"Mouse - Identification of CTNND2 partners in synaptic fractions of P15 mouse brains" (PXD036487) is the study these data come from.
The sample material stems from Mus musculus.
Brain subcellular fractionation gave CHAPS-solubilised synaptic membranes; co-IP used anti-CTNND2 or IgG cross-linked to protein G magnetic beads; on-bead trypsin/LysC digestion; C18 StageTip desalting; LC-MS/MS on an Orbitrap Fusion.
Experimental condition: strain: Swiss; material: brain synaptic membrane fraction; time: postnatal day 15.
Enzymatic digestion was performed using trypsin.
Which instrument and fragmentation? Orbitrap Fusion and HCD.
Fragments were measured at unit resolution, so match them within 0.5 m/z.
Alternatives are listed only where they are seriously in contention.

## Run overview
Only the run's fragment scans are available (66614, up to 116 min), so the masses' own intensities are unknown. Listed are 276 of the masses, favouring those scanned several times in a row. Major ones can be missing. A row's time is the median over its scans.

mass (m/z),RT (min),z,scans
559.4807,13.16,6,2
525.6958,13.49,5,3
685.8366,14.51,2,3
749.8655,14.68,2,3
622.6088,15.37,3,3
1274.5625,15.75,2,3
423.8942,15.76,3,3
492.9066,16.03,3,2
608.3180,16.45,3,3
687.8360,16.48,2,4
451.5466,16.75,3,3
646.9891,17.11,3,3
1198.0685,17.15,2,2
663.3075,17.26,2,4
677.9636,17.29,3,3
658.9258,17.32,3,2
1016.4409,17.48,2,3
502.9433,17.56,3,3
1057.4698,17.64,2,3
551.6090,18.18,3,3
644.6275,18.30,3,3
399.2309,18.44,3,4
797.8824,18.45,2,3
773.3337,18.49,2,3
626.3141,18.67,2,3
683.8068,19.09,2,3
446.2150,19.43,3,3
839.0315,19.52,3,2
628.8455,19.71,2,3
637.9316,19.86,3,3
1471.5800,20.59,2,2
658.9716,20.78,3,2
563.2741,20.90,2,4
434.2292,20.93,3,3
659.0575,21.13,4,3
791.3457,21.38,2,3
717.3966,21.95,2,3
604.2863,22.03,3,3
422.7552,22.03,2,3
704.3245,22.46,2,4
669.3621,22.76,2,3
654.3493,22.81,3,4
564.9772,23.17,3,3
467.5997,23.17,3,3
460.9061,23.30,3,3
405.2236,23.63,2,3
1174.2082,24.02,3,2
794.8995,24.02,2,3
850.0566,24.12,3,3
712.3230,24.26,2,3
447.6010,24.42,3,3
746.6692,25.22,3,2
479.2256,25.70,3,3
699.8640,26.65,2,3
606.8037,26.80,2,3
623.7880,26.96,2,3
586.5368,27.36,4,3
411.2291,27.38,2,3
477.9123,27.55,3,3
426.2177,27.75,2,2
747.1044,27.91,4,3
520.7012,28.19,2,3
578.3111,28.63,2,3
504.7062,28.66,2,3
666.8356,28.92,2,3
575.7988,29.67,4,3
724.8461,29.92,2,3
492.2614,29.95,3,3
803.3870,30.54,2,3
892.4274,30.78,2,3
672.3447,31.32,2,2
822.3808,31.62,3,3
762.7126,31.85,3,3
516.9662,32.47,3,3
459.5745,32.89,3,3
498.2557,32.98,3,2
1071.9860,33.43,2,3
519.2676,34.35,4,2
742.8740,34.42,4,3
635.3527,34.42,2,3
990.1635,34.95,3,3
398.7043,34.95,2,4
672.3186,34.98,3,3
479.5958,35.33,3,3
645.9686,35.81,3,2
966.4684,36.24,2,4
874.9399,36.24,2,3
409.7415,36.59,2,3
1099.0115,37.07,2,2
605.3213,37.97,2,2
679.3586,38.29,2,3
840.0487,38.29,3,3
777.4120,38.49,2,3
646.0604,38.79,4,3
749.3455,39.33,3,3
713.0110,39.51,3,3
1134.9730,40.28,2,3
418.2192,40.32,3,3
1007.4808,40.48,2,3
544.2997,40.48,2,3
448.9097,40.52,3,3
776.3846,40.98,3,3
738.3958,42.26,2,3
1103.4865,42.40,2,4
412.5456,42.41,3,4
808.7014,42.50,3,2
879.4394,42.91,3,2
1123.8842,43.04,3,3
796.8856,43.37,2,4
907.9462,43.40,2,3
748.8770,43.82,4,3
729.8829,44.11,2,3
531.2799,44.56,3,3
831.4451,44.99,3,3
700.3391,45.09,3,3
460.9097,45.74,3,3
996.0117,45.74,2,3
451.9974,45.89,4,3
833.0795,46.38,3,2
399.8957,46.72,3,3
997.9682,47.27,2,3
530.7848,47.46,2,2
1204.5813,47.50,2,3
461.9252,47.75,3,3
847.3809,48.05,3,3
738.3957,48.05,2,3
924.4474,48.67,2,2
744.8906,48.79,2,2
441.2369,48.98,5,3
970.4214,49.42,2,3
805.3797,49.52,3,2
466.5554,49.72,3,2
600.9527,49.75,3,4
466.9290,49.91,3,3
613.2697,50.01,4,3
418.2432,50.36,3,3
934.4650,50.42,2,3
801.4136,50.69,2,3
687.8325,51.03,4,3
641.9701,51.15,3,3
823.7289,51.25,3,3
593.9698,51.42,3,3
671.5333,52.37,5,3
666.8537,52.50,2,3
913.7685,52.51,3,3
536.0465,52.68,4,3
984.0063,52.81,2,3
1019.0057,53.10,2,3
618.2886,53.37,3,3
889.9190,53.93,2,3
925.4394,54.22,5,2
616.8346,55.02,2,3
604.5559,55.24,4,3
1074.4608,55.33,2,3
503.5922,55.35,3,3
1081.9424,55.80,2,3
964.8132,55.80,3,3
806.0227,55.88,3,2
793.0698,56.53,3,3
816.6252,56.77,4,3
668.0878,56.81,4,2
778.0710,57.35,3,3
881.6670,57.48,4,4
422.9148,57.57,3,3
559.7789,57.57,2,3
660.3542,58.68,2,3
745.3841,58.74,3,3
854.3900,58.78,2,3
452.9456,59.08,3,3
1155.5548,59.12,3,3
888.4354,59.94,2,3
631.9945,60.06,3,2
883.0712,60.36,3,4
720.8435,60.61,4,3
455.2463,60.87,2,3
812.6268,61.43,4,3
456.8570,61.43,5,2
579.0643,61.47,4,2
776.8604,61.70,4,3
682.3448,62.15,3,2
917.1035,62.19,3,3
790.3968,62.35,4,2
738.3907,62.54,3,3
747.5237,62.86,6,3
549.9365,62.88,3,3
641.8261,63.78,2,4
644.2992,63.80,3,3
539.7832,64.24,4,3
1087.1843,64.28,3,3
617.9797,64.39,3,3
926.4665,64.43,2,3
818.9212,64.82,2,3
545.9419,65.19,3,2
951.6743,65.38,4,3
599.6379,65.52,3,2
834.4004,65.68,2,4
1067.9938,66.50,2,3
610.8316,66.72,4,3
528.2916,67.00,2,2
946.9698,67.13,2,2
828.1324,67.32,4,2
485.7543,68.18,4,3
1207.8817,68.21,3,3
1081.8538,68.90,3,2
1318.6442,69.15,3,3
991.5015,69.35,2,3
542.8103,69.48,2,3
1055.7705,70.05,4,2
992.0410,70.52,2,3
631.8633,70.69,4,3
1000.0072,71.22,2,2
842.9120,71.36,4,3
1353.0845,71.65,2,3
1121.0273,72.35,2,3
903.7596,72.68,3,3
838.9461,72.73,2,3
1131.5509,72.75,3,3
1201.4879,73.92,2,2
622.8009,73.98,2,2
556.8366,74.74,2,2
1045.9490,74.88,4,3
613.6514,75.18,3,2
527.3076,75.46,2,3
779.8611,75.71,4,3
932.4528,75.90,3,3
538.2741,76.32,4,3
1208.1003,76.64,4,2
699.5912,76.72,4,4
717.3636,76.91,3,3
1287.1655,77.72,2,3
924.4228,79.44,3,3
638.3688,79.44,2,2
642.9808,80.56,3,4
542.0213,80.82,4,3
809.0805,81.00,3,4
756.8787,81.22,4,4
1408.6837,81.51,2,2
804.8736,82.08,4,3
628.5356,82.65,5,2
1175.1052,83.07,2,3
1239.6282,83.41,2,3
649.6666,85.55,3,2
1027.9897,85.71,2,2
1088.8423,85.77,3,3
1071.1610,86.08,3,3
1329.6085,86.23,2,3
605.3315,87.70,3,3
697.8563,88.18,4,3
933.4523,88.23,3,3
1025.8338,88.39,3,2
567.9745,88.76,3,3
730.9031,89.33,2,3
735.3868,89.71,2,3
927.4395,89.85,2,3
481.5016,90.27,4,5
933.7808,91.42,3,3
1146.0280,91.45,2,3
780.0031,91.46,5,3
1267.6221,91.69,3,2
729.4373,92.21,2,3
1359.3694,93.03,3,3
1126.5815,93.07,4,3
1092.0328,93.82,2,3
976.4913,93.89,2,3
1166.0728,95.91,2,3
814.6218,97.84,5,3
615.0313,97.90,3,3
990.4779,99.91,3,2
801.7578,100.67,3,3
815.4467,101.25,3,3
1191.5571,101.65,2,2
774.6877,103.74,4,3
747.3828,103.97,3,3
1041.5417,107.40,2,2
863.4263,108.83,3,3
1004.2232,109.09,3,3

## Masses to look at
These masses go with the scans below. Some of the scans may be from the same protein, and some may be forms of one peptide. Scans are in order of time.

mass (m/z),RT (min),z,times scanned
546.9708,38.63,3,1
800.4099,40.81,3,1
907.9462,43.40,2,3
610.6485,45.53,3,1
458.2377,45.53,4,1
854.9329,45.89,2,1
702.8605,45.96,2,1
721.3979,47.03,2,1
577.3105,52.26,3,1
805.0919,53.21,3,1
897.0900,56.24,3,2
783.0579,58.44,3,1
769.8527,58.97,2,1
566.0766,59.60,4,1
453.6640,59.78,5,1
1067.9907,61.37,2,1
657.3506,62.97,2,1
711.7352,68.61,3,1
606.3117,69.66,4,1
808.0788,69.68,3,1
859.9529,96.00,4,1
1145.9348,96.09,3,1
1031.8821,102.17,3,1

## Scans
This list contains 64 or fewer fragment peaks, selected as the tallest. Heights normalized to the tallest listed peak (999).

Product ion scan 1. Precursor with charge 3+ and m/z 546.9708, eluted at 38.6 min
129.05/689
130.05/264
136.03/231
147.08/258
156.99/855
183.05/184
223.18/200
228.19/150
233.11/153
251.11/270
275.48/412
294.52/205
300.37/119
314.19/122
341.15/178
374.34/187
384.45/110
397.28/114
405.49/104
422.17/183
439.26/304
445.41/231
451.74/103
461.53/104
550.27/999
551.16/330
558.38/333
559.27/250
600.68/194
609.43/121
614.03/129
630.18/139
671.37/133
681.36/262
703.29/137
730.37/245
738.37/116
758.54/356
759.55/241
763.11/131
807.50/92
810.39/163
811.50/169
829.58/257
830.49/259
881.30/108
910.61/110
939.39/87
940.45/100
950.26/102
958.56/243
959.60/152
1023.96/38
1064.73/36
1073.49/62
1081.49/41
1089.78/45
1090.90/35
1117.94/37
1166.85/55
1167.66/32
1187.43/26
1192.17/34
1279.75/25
Rank 1: HLGNQMEASLLAVKK
Probability correct: 99%
Peak assignments: y1-H2O 129.05, y1 147.08, a2 or y4^2 223.18, b2-H2O 233.11, b2 251.11, b5^2 or y2 275.48, b6^2 341.15, y3 374.34, b4 422.17, y4 445.41, b5 550.27, b5+i 551.16, y5 558.38, y11^2 609.43, y6 671.37, b6 681.36, y7 758.54, b7 810.39, y8 829.58, b8 881.30, y9 958.56, y9+i 959.60, b10 1081.49, y10 1089.78, y10+i 1090.90

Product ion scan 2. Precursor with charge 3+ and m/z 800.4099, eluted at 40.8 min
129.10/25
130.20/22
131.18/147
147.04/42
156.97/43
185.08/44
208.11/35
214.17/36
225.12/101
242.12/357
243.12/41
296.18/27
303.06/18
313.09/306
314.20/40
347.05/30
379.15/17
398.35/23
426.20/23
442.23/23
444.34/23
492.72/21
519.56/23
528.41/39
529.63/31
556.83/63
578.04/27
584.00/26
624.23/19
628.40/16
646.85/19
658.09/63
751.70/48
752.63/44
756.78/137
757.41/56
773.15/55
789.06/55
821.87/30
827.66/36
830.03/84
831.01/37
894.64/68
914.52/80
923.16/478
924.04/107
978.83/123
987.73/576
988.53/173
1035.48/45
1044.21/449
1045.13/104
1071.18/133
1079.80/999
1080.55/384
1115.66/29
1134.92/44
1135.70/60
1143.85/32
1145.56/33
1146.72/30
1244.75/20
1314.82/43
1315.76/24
Rank 1: LQALEGENTEAQELNRQQSIK
Probability correct: 99%
Peak assignments: y1-H2O 129.10, y1 147.04, a2 214.17, b2-NH3 225.12, b2 242.12, b3-NH3 296.18, b3 313.09, y3 347.05, b4 426.20, y11^2 658.09, y20-H2O^3 756.78, y13^2 773.15, y14^2 830.03, y15^2 894.64, y16^2 923.16, y17-H2O^2 or y17-NH3^2 978.83, y17^2 987.73, y18^2 1044.21, y19^2 1079.80, y9 1115.66, y20^2 1143.85, y11 1314.82, y11+i 1315.76

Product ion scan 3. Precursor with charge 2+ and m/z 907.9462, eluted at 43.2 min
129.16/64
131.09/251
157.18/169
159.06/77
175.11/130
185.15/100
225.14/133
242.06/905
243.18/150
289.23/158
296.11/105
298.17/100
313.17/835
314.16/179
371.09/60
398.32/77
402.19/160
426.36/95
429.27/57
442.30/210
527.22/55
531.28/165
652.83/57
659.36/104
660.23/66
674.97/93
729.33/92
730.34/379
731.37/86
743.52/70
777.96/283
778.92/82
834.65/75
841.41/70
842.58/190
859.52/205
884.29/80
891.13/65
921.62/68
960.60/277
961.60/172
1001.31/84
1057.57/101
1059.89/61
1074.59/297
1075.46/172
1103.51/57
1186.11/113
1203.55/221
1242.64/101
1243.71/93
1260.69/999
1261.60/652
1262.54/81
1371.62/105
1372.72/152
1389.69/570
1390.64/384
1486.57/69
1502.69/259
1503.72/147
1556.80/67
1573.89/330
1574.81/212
Relative to scan 2, this peptide measures about 584.33 Da lighter. Shared peaks include scan 2's b2, b3 and b4. Shifted by that mass: scan 2's y9 to 531.28 (y4 here), y11 to 730.34 (y6 here).
Rank 1: LQALEGENTEAQELNR
Probability correct: 99%
Peak assignments: y1-H2O 157.18, y1 175.11, b2-NH3 225.14, b2 242.06, y2 289.23, b3-NH3 296.11, b3 313.17, a4 398.32, y3 402.19, b4 426.36, a5 527.22, y4 531.28, y5 659.36, y6 730.34, y6+i 731.37, y7-H2O 841.41, y15-H2O^2 or y7-NH3 842.58, y7 859.52, y8 960.60, y8+i 961.60, y9-NH3 or a10 1057.57, y9 1074.59, y9+i 1075.46, y10 1203.55, y11-H2O 1242.64, y11-H2O+i 1243.71, y11 1260.69, y11+i 1261.60, y12-H2O 1371.62, y12-NH3 1372.72, y12 1389.69, y12+i 1390.64, y13 1502.69, y13+i 1503.72, y14-NH3 1556.80, y14 1573.89, y14+i 1574.81

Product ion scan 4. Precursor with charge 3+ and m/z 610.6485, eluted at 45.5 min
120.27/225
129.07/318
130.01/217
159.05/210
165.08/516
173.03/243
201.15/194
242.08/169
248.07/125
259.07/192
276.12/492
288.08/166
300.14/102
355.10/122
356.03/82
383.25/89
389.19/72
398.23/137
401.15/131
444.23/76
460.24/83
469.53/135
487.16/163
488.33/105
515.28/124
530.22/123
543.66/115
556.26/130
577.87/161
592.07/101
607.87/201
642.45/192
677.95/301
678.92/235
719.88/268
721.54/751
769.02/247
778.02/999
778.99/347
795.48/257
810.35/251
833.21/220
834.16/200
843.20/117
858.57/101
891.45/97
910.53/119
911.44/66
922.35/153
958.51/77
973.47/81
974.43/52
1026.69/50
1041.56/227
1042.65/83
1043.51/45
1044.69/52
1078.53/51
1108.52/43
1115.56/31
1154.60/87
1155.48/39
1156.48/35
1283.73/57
Rank 1: FQLSAEIMDHQNRLK
Probability correct: 99%
Peak assignments: y1-H2O 129.07, a2 248.07, b2-NH3 259.07, b2 276.12, b3 389.19, y3-H2O or y6^2 398.23, y4 or b5-NH3 530.22, y9^2 or b10-H2O^2 577.87, y11^2 677.95, y12^2 721.54, y13-H2O^2 769.02, y13^2 778.02, y6 795.48, y7 910.53, y7+i 911.44, y8 1041.56, y8+i 1042.65, y9 1154.60, y10 1283.73

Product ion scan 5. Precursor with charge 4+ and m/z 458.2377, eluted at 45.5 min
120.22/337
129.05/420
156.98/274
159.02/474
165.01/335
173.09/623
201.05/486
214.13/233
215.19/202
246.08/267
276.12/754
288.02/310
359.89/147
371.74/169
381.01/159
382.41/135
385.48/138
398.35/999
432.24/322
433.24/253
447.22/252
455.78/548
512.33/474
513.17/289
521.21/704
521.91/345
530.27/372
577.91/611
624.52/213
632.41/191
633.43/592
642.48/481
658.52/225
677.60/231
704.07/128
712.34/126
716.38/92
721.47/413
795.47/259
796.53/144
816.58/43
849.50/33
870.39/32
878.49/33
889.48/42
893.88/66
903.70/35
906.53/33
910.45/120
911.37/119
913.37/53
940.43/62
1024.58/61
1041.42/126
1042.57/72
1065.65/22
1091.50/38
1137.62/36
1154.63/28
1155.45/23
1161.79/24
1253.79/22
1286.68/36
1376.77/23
The same neutral mass as scan 4, at another charge and at about the same time. The peaks in common include scan 4's b2, y6, y7, y8, y9, y11^2 and y12^2.
Rank 1: FQLSAEIMDHQNRLK
Probability correct: 99%
Peak assignments: immonium F 120.22, y1-H2O 129.05, b2 276.12, y3-H2O or y6^2 398.35, y7-NH3^2 or y7-H2O^2 447.22, y7^2 455.78, y4-H2O 512.33, y8^2 521.21, y4 530.27, y9^2 577.91, y10^2 642.48, y5 658.52, y11^2 677.60, y12-H2O^2 712.34, y12^2 721.47, y6 795.47, y6+i 796.53, y7 910.45, y8-NH3 1024.58, y8 1041.42, y8+i 1042.57, y9-NH3 1137.62, y9 1154.63, y9+i 1155.45

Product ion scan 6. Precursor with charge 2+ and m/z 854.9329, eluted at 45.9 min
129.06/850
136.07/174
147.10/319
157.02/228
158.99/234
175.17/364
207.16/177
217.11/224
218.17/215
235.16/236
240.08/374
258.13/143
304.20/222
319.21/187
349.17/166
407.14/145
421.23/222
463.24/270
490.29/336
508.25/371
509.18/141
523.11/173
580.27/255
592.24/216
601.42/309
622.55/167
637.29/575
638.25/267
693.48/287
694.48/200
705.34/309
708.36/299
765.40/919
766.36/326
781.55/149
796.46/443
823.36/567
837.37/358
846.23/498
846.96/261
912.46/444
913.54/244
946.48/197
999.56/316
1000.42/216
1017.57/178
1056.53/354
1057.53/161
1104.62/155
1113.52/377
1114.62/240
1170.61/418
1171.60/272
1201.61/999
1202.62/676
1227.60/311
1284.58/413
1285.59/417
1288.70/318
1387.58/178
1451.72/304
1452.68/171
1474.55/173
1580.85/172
Rank 1: KEYSPSALQLENMAK
Probability correct: 99%
Peak assignments: y1-H2O 129.06, immonium Y 136.07, y1 147.10, b2-H2O 240.08, b2 258.13, y3 349.17, b3 421.23, y4 463.24, b4-H2O 490.29, b4 508.25, b4+i 509.18, y5 592.24, y11^2 601.42, y6 705.34, prec-H2O^2 846.23, y8 946.48, y9 1017.57, y10 1104.62, y11 1201.61, y11+i 1202.62, y12 1288.70, y13 1451.72, y13+i 1452.68, b13-NH3 1474.55, y14 1580.85

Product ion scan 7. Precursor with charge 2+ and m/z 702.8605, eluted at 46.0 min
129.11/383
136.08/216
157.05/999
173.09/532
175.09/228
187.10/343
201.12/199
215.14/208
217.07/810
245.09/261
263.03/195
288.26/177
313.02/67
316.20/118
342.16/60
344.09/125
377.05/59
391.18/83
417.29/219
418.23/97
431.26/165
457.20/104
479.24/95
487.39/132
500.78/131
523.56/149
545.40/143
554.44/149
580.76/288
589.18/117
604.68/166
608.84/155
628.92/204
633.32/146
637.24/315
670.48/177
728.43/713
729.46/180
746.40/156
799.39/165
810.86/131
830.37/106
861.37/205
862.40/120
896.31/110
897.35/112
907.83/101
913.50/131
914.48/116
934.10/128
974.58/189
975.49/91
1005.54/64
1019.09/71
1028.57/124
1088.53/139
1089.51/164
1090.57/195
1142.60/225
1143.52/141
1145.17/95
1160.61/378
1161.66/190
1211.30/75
Rank 1: MLADLDDLNRTK
Probability correct: 99%
Peak assignments: y1-H2O 129.11, a2 217.07, b2 245.09, a3 288.26, b3 316.20, b4 431.26, y9^2 545.40, y10^2 580.76, y11^2 637.24, y6 746.40, y7 861.37, y7+i 862.40, y8 974.58, y8+i 975.49, y9 1089.51, y10-H2O 1142.60, y10-H2O+i 1143.52, y10 1160.61, y10+i 1161.66

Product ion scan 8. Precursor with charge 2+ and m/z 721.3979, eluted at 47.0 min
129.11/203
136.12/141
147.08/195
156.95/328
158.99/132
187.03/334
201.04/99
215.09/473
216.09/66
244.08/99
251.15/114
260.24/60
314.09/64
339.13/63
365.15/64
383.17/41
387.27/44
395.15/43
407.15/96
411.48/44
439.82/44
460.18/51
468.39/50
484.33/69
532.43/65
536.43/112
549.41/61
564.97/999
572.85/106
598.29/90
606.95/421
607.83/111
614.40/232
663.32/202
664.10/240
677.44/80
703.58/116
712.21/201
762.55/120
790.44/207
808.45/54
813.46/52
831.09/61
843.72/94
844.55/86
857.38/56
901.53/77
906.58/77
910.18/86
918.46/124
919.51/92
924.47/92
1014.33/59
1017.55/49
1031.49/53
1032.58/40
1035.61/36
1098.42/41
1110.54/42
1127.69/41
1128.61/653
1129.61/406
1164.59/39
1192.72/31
Rank 1: DVVPLQEELSGKK
Probability correct: 99%
Peak assignments: y1-H2O 129.11, y1 147.08, a2 187.03, b2 215.09, b3 314.09, a4 383.17, y5 532.43, y10^2 564.97, y11^2 614.40, y12^2 664.10, prec-H2O^2 712.21, y7 790.44, y8-NH3 901.53, y8 918.46, y8+i 919.51, y9 1031.49, y9+i 1032.58, b10 1110.54, y10 1128.61, y10+i 1129.61

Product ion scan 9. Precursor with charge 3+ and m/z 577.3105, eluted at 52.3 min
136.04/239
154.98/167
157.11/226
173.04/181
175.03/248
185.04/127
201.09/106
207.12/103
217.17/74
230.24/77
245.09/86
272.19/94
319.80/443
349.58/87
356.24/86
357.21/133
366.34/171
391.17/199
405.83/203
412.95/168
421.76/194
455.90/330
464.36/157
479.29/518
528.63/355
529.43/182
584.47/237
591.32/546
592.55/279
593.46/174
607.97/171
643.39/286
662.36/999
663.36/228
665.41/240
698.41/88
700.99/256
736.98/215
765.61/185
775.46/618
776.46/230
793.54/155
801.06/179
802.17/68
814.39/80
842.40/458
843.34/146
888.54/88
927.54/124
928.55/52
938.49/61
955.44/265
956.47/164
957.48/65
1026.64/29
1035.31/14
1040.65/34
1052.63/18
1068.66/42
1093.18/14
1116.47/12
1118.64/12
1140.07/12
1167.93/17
Rank 1: GSLGRENQLLASLSER
Probability correct: 99%
Peak assignments: y1-H2O 157.11, y1 175.03, a3 230.24, y3 391.17, b8^2 421.76, y5 591.32, y6 662.36, y6+i 663.36, y13^2 736.98, y7 775.46, y7+i 776.46, y14^2 793.54, b8 842.40, b8+i 843.34, y8 888.54, b9-NH3 938.49, b9 955.44, b9+i 956.47, b10 1068.66

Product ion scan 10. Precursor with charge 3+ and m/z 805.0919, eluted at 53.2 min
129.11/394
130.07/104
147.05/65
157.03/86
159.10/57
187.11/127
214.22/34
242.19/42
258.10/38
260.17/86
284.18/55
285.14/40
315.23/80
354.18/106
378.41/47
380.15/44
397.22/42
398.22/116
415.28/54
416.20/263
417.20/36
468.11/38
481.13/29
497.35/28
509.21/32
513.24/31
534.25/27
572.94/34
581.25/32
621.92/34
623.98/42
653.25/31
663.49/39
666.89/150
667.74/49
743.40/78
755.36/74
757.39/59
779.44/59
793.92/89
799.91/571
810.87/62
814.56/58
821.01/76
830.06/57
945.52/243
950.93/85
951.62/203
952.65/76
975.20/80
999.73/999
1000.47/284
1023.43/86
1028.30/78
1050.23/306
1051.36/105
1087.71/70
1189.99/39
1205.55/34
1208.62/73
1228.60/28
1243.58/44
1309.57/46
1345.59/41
Rank 1: GEKTPPDTELHQEPVPADLVLK
Probability correct: 99%
Peak assignments: y1-H2O 129.11, y1 147.05, a2 159.10, b2 187.11, y2-H2O 242.19, y2 260.17, b3 315.23, b7-H2O^2 354.18, y7^2 378.41, b4-H2O 398.22, b4 416.20, b4+i 417.20, b5 513.24, y18^3 666.89, y7 755.36, b15-H2O^2 821.01, b15^2 830.06, y17^2 950.93, y9 951.62, y9+i 952.65, y18^2 999.73, y19^2 1050.23, b11 1205.55, y11 1208.62

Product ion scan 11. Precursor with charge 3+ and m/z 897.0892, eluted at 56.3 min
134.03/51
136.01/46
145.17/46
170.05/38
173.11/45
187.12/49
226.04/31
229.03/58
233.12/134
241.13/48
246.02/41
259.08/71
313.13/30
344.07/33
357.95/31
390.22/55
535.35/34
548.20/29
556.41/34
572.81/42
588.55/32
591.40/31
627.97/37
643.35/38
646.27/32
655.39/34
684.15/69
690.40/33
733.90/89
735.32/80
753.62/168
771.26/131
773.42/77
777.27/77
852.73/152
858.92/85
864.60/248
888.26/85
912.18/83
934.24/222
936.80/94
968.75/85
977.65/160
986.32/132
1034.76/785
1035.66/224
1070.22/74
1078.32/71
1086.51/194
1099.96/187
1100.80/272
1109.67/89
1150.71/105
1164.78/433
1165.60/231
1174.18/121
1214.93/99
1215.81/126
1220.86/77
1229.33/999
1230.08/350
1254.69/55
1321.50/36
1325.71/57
Rank 1: TAPERFAPPVDRPAPTYSNMEEVD
Probability correct: 99%
Peak assignments: y1 134.03, immonium Y 136.01, a2 145.17, b2 173.11, y2 233.12, y3-H2O 344.07, b11^2 591.40, b20^3 733.90, b14^2 753.62, b7 773.42, b17^2 934.24, b18-H2O^2 968.75, b18^2 977.65, y8 986.32, b19^2 1034.76, b20^2 1099.96, b21^2 1164.78, b22^2 1229.33

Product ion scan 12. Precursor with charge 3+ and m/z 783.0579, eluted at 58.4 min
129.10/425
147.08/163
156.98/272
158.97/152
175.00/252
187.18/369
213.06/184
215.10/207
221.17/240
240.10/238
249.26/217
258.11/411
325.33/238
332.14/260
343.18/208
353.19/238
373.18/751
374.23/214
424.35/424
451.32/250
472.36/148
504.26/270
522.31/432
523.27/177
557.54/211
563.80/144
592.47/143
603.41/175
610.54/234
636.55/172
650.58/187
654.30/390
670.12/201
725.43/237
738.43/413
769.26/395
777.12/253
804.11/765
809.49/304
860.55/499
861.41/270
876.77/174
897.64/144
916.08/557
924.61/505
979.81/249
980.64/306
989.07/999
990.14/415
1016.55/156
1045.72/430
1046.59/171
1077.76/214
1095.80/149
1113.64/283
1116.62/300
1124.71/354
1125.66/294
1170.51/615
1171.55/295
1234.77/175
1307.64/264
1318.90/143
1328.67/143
Rank 1: VGTLEQLAEVHGPPQSAEMPEK
Probability correct: 99%
Peak assignments: a2 or y1-H2O 129.10, y1 147.08, b2 156.98, y3^2 187.18, b3-H2O 240.10, b3 258.11, a4 343.18, b4-H2O 353.19, y3 373.18, y3+i 374.23, y4 504.26, y12^2 654.30, prec-H2O^3 777.12, y15^2 804.11, y16^2 860.55, y17^2 924.61, y18^2 989.07, y9 1016.55, y19^2 1045.72, y10 1113.64, y21^2 1124.71, y11 1170.51, y11+i 1171.55, y12 1307.64

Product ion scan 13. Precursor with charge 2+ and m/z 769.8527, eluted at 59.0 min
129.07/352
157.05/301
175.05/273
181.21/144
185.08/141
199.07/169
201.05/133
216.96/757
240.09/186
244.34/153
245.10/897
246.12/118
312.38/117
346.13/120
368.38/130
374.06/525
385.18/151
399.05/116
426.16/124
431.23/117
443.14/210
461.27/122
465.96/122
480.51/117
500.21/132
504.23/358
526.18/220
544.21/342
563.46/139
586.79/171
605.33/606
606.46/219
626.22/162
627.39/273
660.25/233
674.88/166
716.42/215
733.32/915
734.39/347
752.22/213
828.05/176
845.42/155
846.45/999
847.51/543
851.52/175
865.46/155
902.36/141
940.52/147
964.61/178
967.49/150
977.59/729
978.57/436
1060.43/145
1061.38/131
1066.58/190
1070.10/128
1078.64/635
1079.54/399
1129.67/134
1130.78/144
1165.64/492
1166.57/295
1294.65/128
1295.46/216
Rank 1: DEESTMLQTSLER
Probability correct: 99%
Peak assignments: y1-H2O 157.05, y1 175.05, a2 216.96, b2 245.10, a3 346.13, b3 374.06, b4-H2O 443.14, b4 461.27, y4 504.23, b5-H2O 544.21, y5 605.33, y5+i 606.46, y6-NH3 716.42, y6 733.32, y6+i 734.39, y7 846.45, y7+i 847.51, y8 977.59, y8+i 978.57, y9 1078.64, y9+i 1079.54, y10 1165.64, y10+i 1166.57, y11 1294.65

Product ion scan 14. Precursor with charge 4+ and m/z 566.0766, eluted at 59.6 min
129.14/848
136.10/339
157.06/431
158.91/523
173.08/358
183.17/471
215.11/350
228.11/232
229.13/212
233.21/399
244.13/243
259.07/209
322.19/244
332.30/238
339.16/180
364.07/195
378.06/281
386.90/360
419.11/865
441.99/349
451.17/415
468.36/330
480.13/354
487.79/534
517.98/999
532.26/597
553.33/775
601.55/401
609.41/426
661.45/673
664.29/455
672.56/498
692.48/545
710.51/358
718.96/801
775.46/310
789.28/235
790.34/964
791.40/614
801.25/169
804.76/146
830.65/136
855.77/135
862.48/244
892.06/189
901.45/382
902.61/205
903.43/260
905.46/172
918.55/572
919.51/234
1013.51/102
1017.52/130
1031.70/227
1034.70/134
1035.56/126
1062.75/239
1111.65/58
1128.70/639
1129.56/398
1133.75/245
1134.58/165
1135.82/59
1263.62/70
Against scan 8, the neutral mass is about 819.50 Da heavier. The peaks in common include that scan's y5, y7, y8, y9 and y10. Shifted by that mass: scan 8's b2 to 1034.70 (b10 here), b3 to 1133.75 (b11 here).
Rank 1: ASLAHLVKDVVPLQEELSGKK
Probability correct: 99%
Peak assignments: y1-H2O 129.14, b2 158.91, a3 244.13, y3 332.30, y4 419.11, b9^2 468.36, b5 480.13, b10^2 517.98, y5 532.26, y6 661.45, y12^2 or y18^3 664.29, b13^2 672.56, b7 692.48, y7 790.34, y7+i 791.40, b15^2 801.25, y8 918.55, y8+i 919.51, y9-H2O 1013.51, b10-NH3 1017.52, y9 1031.70, b10 1034.70, y10-NH3 1111.65, y10 1128.70, y10+i 1129.56, b11 1133.75, b11+i 1134.58

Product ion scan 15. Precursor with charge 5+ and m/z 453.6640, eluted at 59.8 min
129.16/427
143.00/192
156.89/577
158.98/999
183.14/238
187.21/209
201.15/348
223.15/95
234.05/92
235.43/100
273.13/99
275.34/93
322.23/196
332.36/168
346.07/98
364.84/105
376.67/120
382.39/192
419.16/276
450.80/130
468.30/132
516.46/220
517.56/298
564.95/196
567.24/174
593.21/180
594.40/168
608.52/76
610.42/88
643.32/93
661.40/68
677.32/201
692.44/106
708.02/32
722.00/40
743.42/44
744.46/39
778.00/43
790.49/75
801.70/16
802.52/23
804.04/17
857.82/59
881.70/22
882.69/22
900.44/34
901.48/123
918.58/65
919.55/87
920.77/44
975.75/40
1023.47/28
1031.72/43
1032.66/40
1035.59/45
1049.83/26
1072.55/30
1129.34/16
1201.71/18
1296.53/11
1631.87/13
Rank 1: ASLAHLVKDVVPLQEELSGKK via the M+3 peak
Probability correct: 98%
Peak assignments: b2 158.98, y4 419.16, b9^2 468.30, y9^2 516.46, b10^2 517.56, y10^2 564.95, b11^2 567.24, b6 593.21, y6-H2O 643.32, y6 661.40, b7 692.44, y7 790.49, b8-H2O 802.52, y16-H2O^2 882.69, y8-H2O 900.44, y8-NH3 901.48

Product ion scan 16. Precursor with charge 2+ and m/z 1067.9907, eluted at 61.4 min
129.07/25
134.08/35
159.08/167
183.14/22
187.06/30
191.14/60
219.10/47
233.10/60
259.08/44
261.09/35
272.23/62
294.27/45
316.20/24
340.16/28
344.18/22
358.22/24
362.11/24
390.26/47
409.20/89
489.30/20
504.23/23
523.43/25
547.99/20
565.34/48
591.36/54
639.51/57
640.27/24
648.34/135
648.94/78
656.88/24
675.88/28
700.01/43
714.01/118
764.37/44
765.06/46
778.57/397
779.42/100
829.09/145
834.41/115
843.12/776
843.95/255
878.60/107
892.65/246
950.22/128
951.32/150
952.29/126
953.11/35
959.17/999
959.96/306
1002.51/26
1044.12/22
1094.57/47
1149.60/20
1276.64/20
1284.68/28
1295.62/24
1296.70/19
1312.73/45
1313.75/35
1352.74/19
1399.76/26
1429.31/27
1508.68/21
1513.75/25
Compared with scan 11, the neutral mass is about 554.28 Da lighter. Recurring here: that scan's y1 and y2. Shifted by that mass: that scan's b7 to 219.10 (b2 here).
Rank 1: FAPPVDRPAPTYSNMEEVD
Probability correct: 99%
Peak assignments: y1 134.08, a2 191.14, b2 219.10, y2 233.10, b3 316.20, y3-H2O 344.18, y3 362.11, b16-H2O^2 878.60, y17-H2O^2 950.22, b9 951.32, y17^2 959.17, b11 1149.60, a12 1284.68, b12-NH3 1295.62, b12-NH3+i 1296.70, b12 1312.73, b12+i 1313.75, b13 1399.76, y13 1508.68, b14 1513.75

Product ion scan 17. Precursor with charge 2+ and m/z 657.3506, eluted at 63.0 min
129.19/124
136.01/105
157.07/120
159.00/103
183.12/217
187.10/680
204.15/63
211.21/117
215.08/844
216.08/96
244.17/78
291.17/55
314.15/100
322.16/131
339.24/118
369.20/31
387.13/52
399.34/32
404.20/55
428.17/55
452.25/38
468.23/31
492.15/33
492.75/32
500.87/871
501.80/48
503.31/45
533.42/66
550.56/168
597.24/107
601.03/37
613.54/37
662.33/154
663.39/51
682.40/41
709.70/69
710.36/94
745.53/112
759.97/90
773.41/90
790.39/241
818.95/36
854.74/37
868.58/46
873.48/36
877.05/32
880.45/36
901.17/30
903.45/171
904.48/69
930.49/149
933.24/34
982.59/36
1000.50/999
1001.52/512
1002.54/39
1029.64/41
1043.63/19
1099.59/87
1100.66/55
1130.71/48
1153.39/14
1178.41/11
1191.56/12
Compared with scan 8, the neutral mass is about 128.09 Da lighter. The peaks in common include scan 8's b2 and b3. Moved by the same mass: scan 8's y5 to 404.20 (y4 here), y7 to 662.33 (y6 here), y8 to 790.39 (y7 here), y9 to 903.45 (y8 here), y10 to 1000.50 (y9 here).
Rank 1: DVVPLQEELSGK
Probability correct: 99%
Peak assignments: a2 187.10, y2 204.15, b2 215.08, y3 291.17, b3 314.15, y4 404.20, y8^2 452.25, y9^2 500.87, y5 533.42, y10^2 550.56, y6 662.33, y6+i 663.39, y7-NH3 773.41, y7 790.39, y8 903.45, y8+i 904.48, y9-H2O 982.59, y9 1000.50, y9+i 1001.52, y10 1099.59, y10+i 1100.66

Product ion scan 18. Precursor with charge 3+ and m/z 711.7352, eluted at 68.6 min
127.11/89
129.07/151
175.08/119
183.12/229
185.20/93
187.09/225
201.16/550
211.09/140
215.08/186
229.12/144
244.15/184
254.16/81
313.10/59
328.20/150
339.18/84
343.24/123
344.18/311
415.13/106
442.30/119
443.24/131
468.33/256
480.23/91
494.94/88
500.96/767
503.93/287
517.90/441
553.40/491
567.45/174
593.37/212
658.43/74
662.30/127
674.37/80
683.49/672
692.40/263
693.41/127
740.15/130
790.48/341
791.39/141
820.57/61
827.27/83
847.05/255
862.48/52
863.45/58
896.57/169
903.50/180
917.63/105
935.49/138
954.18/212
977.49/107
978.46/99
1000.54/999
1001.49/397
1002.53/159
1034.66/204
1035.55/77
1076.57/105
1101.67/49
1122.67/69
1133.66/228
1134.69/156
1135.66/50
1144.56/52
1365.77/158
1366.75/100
Compared with scan 14, the neutral mass is about 128.09 Da lighter. The peaks in common include that scan's b5, b7, b9^2, b10, b10^2 and b11. Moved by the same mass: scan 14's y7 to 662.30 (y6 here), y8 to 790.48 (y7 here), y9 to 903.50 (y8 here), y10 to 1000.54 (y9 here).
Rank 1: ASLAHLVKDVVPLQEELSGK
Probability correct: 99%
Peak assignments: y1-H2O 129.07, y2-NH3 187.09, a3 244.15, b3-H2O 254.16, b4 343.24, b9^2 468.33, b5 480.23, y9^2 500.96, b10^2 517.90, b11^2 567.45, b6 593.37, y6 662.30, b7-H2O 674.37, b7 692.40, b7+i 693.41, y7 790.48, y7+i 791.39, b8 820.57, y8 903.50, b9-H2O 917.63, b9 935.49, y9 1000.54, y9+i 1001.49, b10 1034.66, b10+i 1035.55, b11 1133.66, b11+i 1134.69

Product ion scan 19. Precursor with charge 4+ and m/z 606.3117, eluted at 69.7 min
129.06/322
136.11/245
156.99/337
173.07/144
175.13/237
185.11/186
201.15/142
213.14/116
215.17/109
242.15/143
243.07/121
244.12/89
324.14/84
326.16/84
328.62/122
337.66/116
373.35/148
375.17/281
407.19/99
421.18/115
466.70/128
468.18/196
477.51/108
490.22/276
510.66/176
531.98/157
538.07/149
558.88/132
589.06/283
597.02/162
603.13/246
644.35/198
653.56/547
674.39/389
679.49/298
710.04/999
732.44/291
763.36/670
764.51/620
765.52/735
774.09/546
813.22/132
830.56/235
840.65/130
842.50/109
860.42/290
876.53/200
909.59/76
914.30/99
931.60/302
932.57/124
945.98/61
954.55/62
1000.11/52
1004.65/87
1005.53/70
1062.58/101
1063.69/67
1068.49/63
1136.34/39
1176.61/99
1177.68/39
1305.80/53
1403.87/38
Compared with scan 6, the neutral mass is about 713.37 Da heavier. The peaks in common include scan 6's b3. Moved by the same mass: that scan's y1 to 860.42 (y7 here), y3 to 1062.58 (y9 here), y4 to 1176.61 (y10 here), y5 to 1305.80 (y11 here).
Rank 1: KEYSPSALQLENMAKELDTVR
Probability correct: 99%
Peak assignments: immonium Y 136.11, y1-H2O 156.99, y1 175.13, y3 375.17, b3 421.18, y4 490.22, y9^2 531.98, y10^2 589.06, y5 603.13, y11-H2O^2 644.35, y11^2 653.56, b6-H2O 674.39, y12^2 710.04, y6 732.44, b7 763.36, y20^3 765.52, y13^2 774.09, y14^2 830.56, y7-H2O 842.50, y7 860.42, b8 876.53, y16^2 909.59, y8 931.60, y8+i 932.57, b9 1004.65, b9+i 1005.53, y9 1062.58, y9+i 1063.69, y10 1176.61, y10+i 1177.68, y11 1305.80

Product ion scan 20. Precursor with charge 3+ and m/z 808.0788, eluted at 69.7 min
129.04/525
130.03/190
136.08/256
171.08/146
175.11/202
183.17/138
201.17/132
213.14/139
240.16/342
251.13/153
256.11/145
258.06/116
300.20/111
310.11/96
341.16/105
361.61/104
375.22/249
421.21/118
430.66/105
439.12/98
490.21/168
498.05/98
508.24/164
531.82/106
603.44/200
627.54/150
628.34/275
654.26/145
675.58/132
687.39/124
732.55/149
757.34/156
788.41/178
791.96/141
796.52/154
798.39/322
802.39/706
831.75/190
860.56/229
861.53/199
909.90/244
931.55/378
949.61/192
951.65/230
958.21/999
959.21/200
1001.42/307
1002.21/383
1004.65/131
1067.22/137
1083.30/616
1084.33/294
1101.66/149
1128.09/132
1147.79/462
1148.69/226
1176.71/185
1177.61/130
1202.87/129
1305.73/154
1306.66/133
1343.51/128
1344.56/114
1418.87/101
Same neutral mass as scan 19, at another charge and at about the same time. The peaks in common include that scan's y3, y5, y6, y7, y8, y9^2, y10 and y11.
Rank 1: KEYSPSALQLENMAKELDTVR
Probability correct: 99%
Peak assignments: immonium Y 136.08, y1 175.11, b2-H2O 240.16, y2-H2O 256.11, b2 258.06, y3 375.22, b3 421.21, y4 or b4-H2O 490.21, b4 508.24, y9^2 531.82, y5 603.44, y6 732.55, prec-H2O^3 802.39, y7 860.56, y8 931.55, y17^2 958.21, y18^2 1001.42, b9 1004.65, y19^2 1083.30, y20^2 1147.79, y10 1176.71, y10+i 1177.61, y11 1305.73, y11+i 1306.66, y12 1418.87

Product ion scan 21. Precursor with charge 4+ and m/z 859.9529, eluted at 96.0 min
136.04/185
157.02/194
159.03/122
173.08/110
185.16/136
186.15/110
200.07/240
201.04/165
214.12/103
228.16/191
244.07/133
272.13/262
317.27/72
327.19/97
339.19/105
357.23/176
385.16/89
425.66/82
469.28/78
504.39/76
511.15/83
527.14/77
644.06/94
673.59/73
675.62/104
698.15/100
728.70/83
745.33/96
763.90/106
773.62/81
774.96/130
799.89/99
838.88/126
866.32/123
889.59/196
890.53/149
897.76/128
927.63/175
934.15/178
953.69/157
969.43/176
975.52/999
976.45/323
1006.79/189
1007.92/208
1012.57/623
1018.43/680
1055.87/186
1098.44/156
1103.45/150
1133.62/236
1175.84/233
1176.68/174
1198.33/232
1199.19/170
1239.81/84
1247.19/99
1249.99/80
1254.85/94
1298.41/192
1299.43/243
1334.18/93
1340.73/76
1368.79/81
Rank 1: EAAIQGSLASLEAEQASIRHLGNQMEASLLAVK via the M+1 peak
Probability correct: 98%
Peak assignments: a2 173.08, y2-H2O 228.16, a3 244.07, b3 272.13, y3 317.27, a4 357.23, b4 385.16, b22^3 745.33, y25^3 889.59, y17^2 934.15, y18^2 or y28-H2O^3 969.43, y28^3 975.52, y30^3 1055.87, y20^2 1098.44, y21^2 1133.62, y22^2 1198.33, y23^2 1254.85, y24^2 1298.41, y25^2 1334.18

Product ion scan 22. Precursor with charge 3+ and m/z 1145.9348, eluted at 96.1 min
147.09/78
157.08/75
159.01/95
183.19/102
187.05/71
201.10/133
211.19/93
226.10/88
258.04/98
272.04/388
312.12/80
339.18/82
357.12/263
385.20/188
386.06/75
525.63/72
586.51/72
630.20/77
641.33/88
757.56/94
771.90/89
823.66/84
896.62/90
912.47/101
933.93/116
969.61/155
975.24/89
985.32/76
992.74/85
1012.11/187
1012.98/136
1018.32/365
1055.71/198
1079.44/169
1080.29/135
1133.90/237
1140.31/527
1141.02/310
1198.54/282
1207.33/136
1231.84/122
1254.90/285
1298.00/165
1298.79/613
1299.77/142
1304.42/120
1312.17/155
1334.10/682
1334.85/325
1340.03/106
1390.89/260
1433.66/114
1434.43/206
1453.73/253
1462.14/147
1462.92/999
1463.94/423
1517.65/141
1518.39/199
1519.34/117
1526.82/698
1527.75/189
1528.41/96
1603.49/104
Rank 1: EAAIQGSLASLEAEQASIRHLGNQMEASLLAVK
Probability correct: 90%
Peak assignments: y1 147.09, b2-H2O 183.19, b2 201.10, b3 272.04, a4 357.12, b4 385.20, y6 630.20, y17^2 933.93, y18^2 969.61, y28^3 975.24, y29^3 1018.32, y30^3 1055.71, y31^3 or b21-H2O^2 1079.44, y21^2 1133.90, prec-H2O^3 1140.31, y22^2 1198.54, y23^2 1254.90, y24^2 1298.00, y25^2 1334.10, y27^2 1433.66, y28^2 1462.14

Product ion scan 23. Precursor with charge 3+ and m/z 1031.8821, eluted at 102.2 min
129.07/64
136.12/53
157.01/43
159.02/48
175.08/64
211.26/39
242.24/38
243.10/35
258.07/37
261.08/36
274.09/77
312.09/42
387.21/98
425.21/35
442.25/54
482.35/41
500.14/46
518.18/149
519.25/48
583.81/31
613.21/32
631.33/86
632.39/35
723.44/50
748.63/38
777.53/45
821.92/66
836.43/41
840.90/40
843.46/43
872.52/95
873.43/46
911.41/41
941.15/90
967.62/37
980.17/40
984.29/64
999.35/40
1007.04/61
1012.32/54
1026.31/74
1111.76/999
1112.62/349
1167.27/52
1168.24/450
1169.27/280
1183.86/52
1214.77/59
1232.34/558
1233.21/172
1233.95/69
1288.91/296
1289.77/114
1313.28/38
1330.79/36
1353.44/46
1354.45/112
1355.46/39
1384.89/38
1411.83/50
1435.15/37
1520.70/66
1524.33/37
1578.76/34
Rank 1: SGELMIKLPLTVEEVASFGEGSRELFVR
Probability correct: 90%
Peak assignments: y1-H2O 157.01, y1 175.08, y3^2 211.26, b4 387.21, y8^2 482.35, b5-H2O 500.14, b5 518.18, b5+i 519.25, b6-H2O 613.21, b6 631.33, b6+i 632.39, y14^2 777.53, b8 872.52, b8+i 873.43, y25^3 or b26^3 941.15, y20^2 1111.76, y21^2 1168.24, y22^2 1232.34, y23^2 1288.91, y24^2 1354.45, b13 1411.83

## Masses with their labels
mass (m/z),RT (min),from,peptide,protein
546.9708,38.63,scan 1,HLGNQMEASLLAVKK,Fyco1
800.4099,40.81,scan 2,LQALEGENTEAQELNRQQSIK,Fyco1
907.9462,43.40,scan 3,LQALEGENTEAQELNR,Fyco1
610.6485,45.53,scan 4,FQLSAEIMDHQNRLK,Fyco1
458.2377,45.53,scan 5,FQLSAEIMDHQNRLK,Fyco1
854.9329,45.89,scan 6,KEYSPSALQLENMAK,Fyco1
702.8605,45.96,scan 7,MLADLDDLNRTK,Fyco1
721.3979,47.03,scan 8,DVVPLQEELSGKK,Fyco1
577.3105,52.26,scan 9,GSLGRENQLLASLSER,Fyco1
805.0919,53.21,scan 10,GEKTPPDTELHQEPVPADLVLK,Fyco1
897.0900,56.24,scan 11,TAPERFAPPVDRPAPTYSNMEEVD,Usp19
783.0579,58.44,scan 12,VGTLEQLAEVHGPPQSAEMPEK,Fyco1
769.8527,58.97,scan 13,DEESTMLQTSLER,Fyco1
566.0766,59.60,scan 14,ASLAHLVKDVVPLQEELSGKK,Fyco1
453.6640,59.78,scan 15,ASLAHLVKDVVPLQEELSGKK via the M+3 peak,Fyco1
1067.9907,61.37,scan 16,FAPPVDRPAPTYSNMEEVD,Usp19
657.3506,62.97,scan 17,DVVPLQEELSGK,Fyco1
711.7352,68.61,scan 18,ASLAHLVKDVVPLQEELSGK,Fyco1
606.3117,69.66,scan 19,KEYSPSALQLENMAKELDTVR,Fyco1
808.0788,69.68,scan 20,KEYSPSALQLENMAKELDTVR,Fyco1
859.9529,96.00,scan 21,EAAIQGSLASLEAEQASIRHLGNQMEASLLAVK via the M+1 peak,Fyco1
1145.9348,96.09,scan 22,EAAIQGSLASLEAEQASIRHLGNQMEASLLAVK,Fyco1
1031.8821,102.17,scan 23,SGELMIKLPLTVEEVASFGEGSRELFVR,Fyco1

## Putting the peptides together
- Scans 1, 2, 3, 4, 5, 6, 7, 8, 9, 10, 12, 13, 14, 15, 17, 18, 19, 20, 21, 22 and 23: 17 peptides of FYVE and coiled-coil domain-containing protein 1 (Fyco1, Q8VDC1). These scans cover residues 326-362, 369-390, 398-418, 434-454, 541-562, 617-650, 964-978, 1037-1049, 1082-1093 and 1302-1329 of its 1437 residues.
- Scans 11 and 16: 2 peptides of Isoform 2 of Ubiquitin carboxyl-terminal hydrolase 19 (Usp19, Q3UJD6-2). These scans cover residues 1300-1323 of its 1323 residues.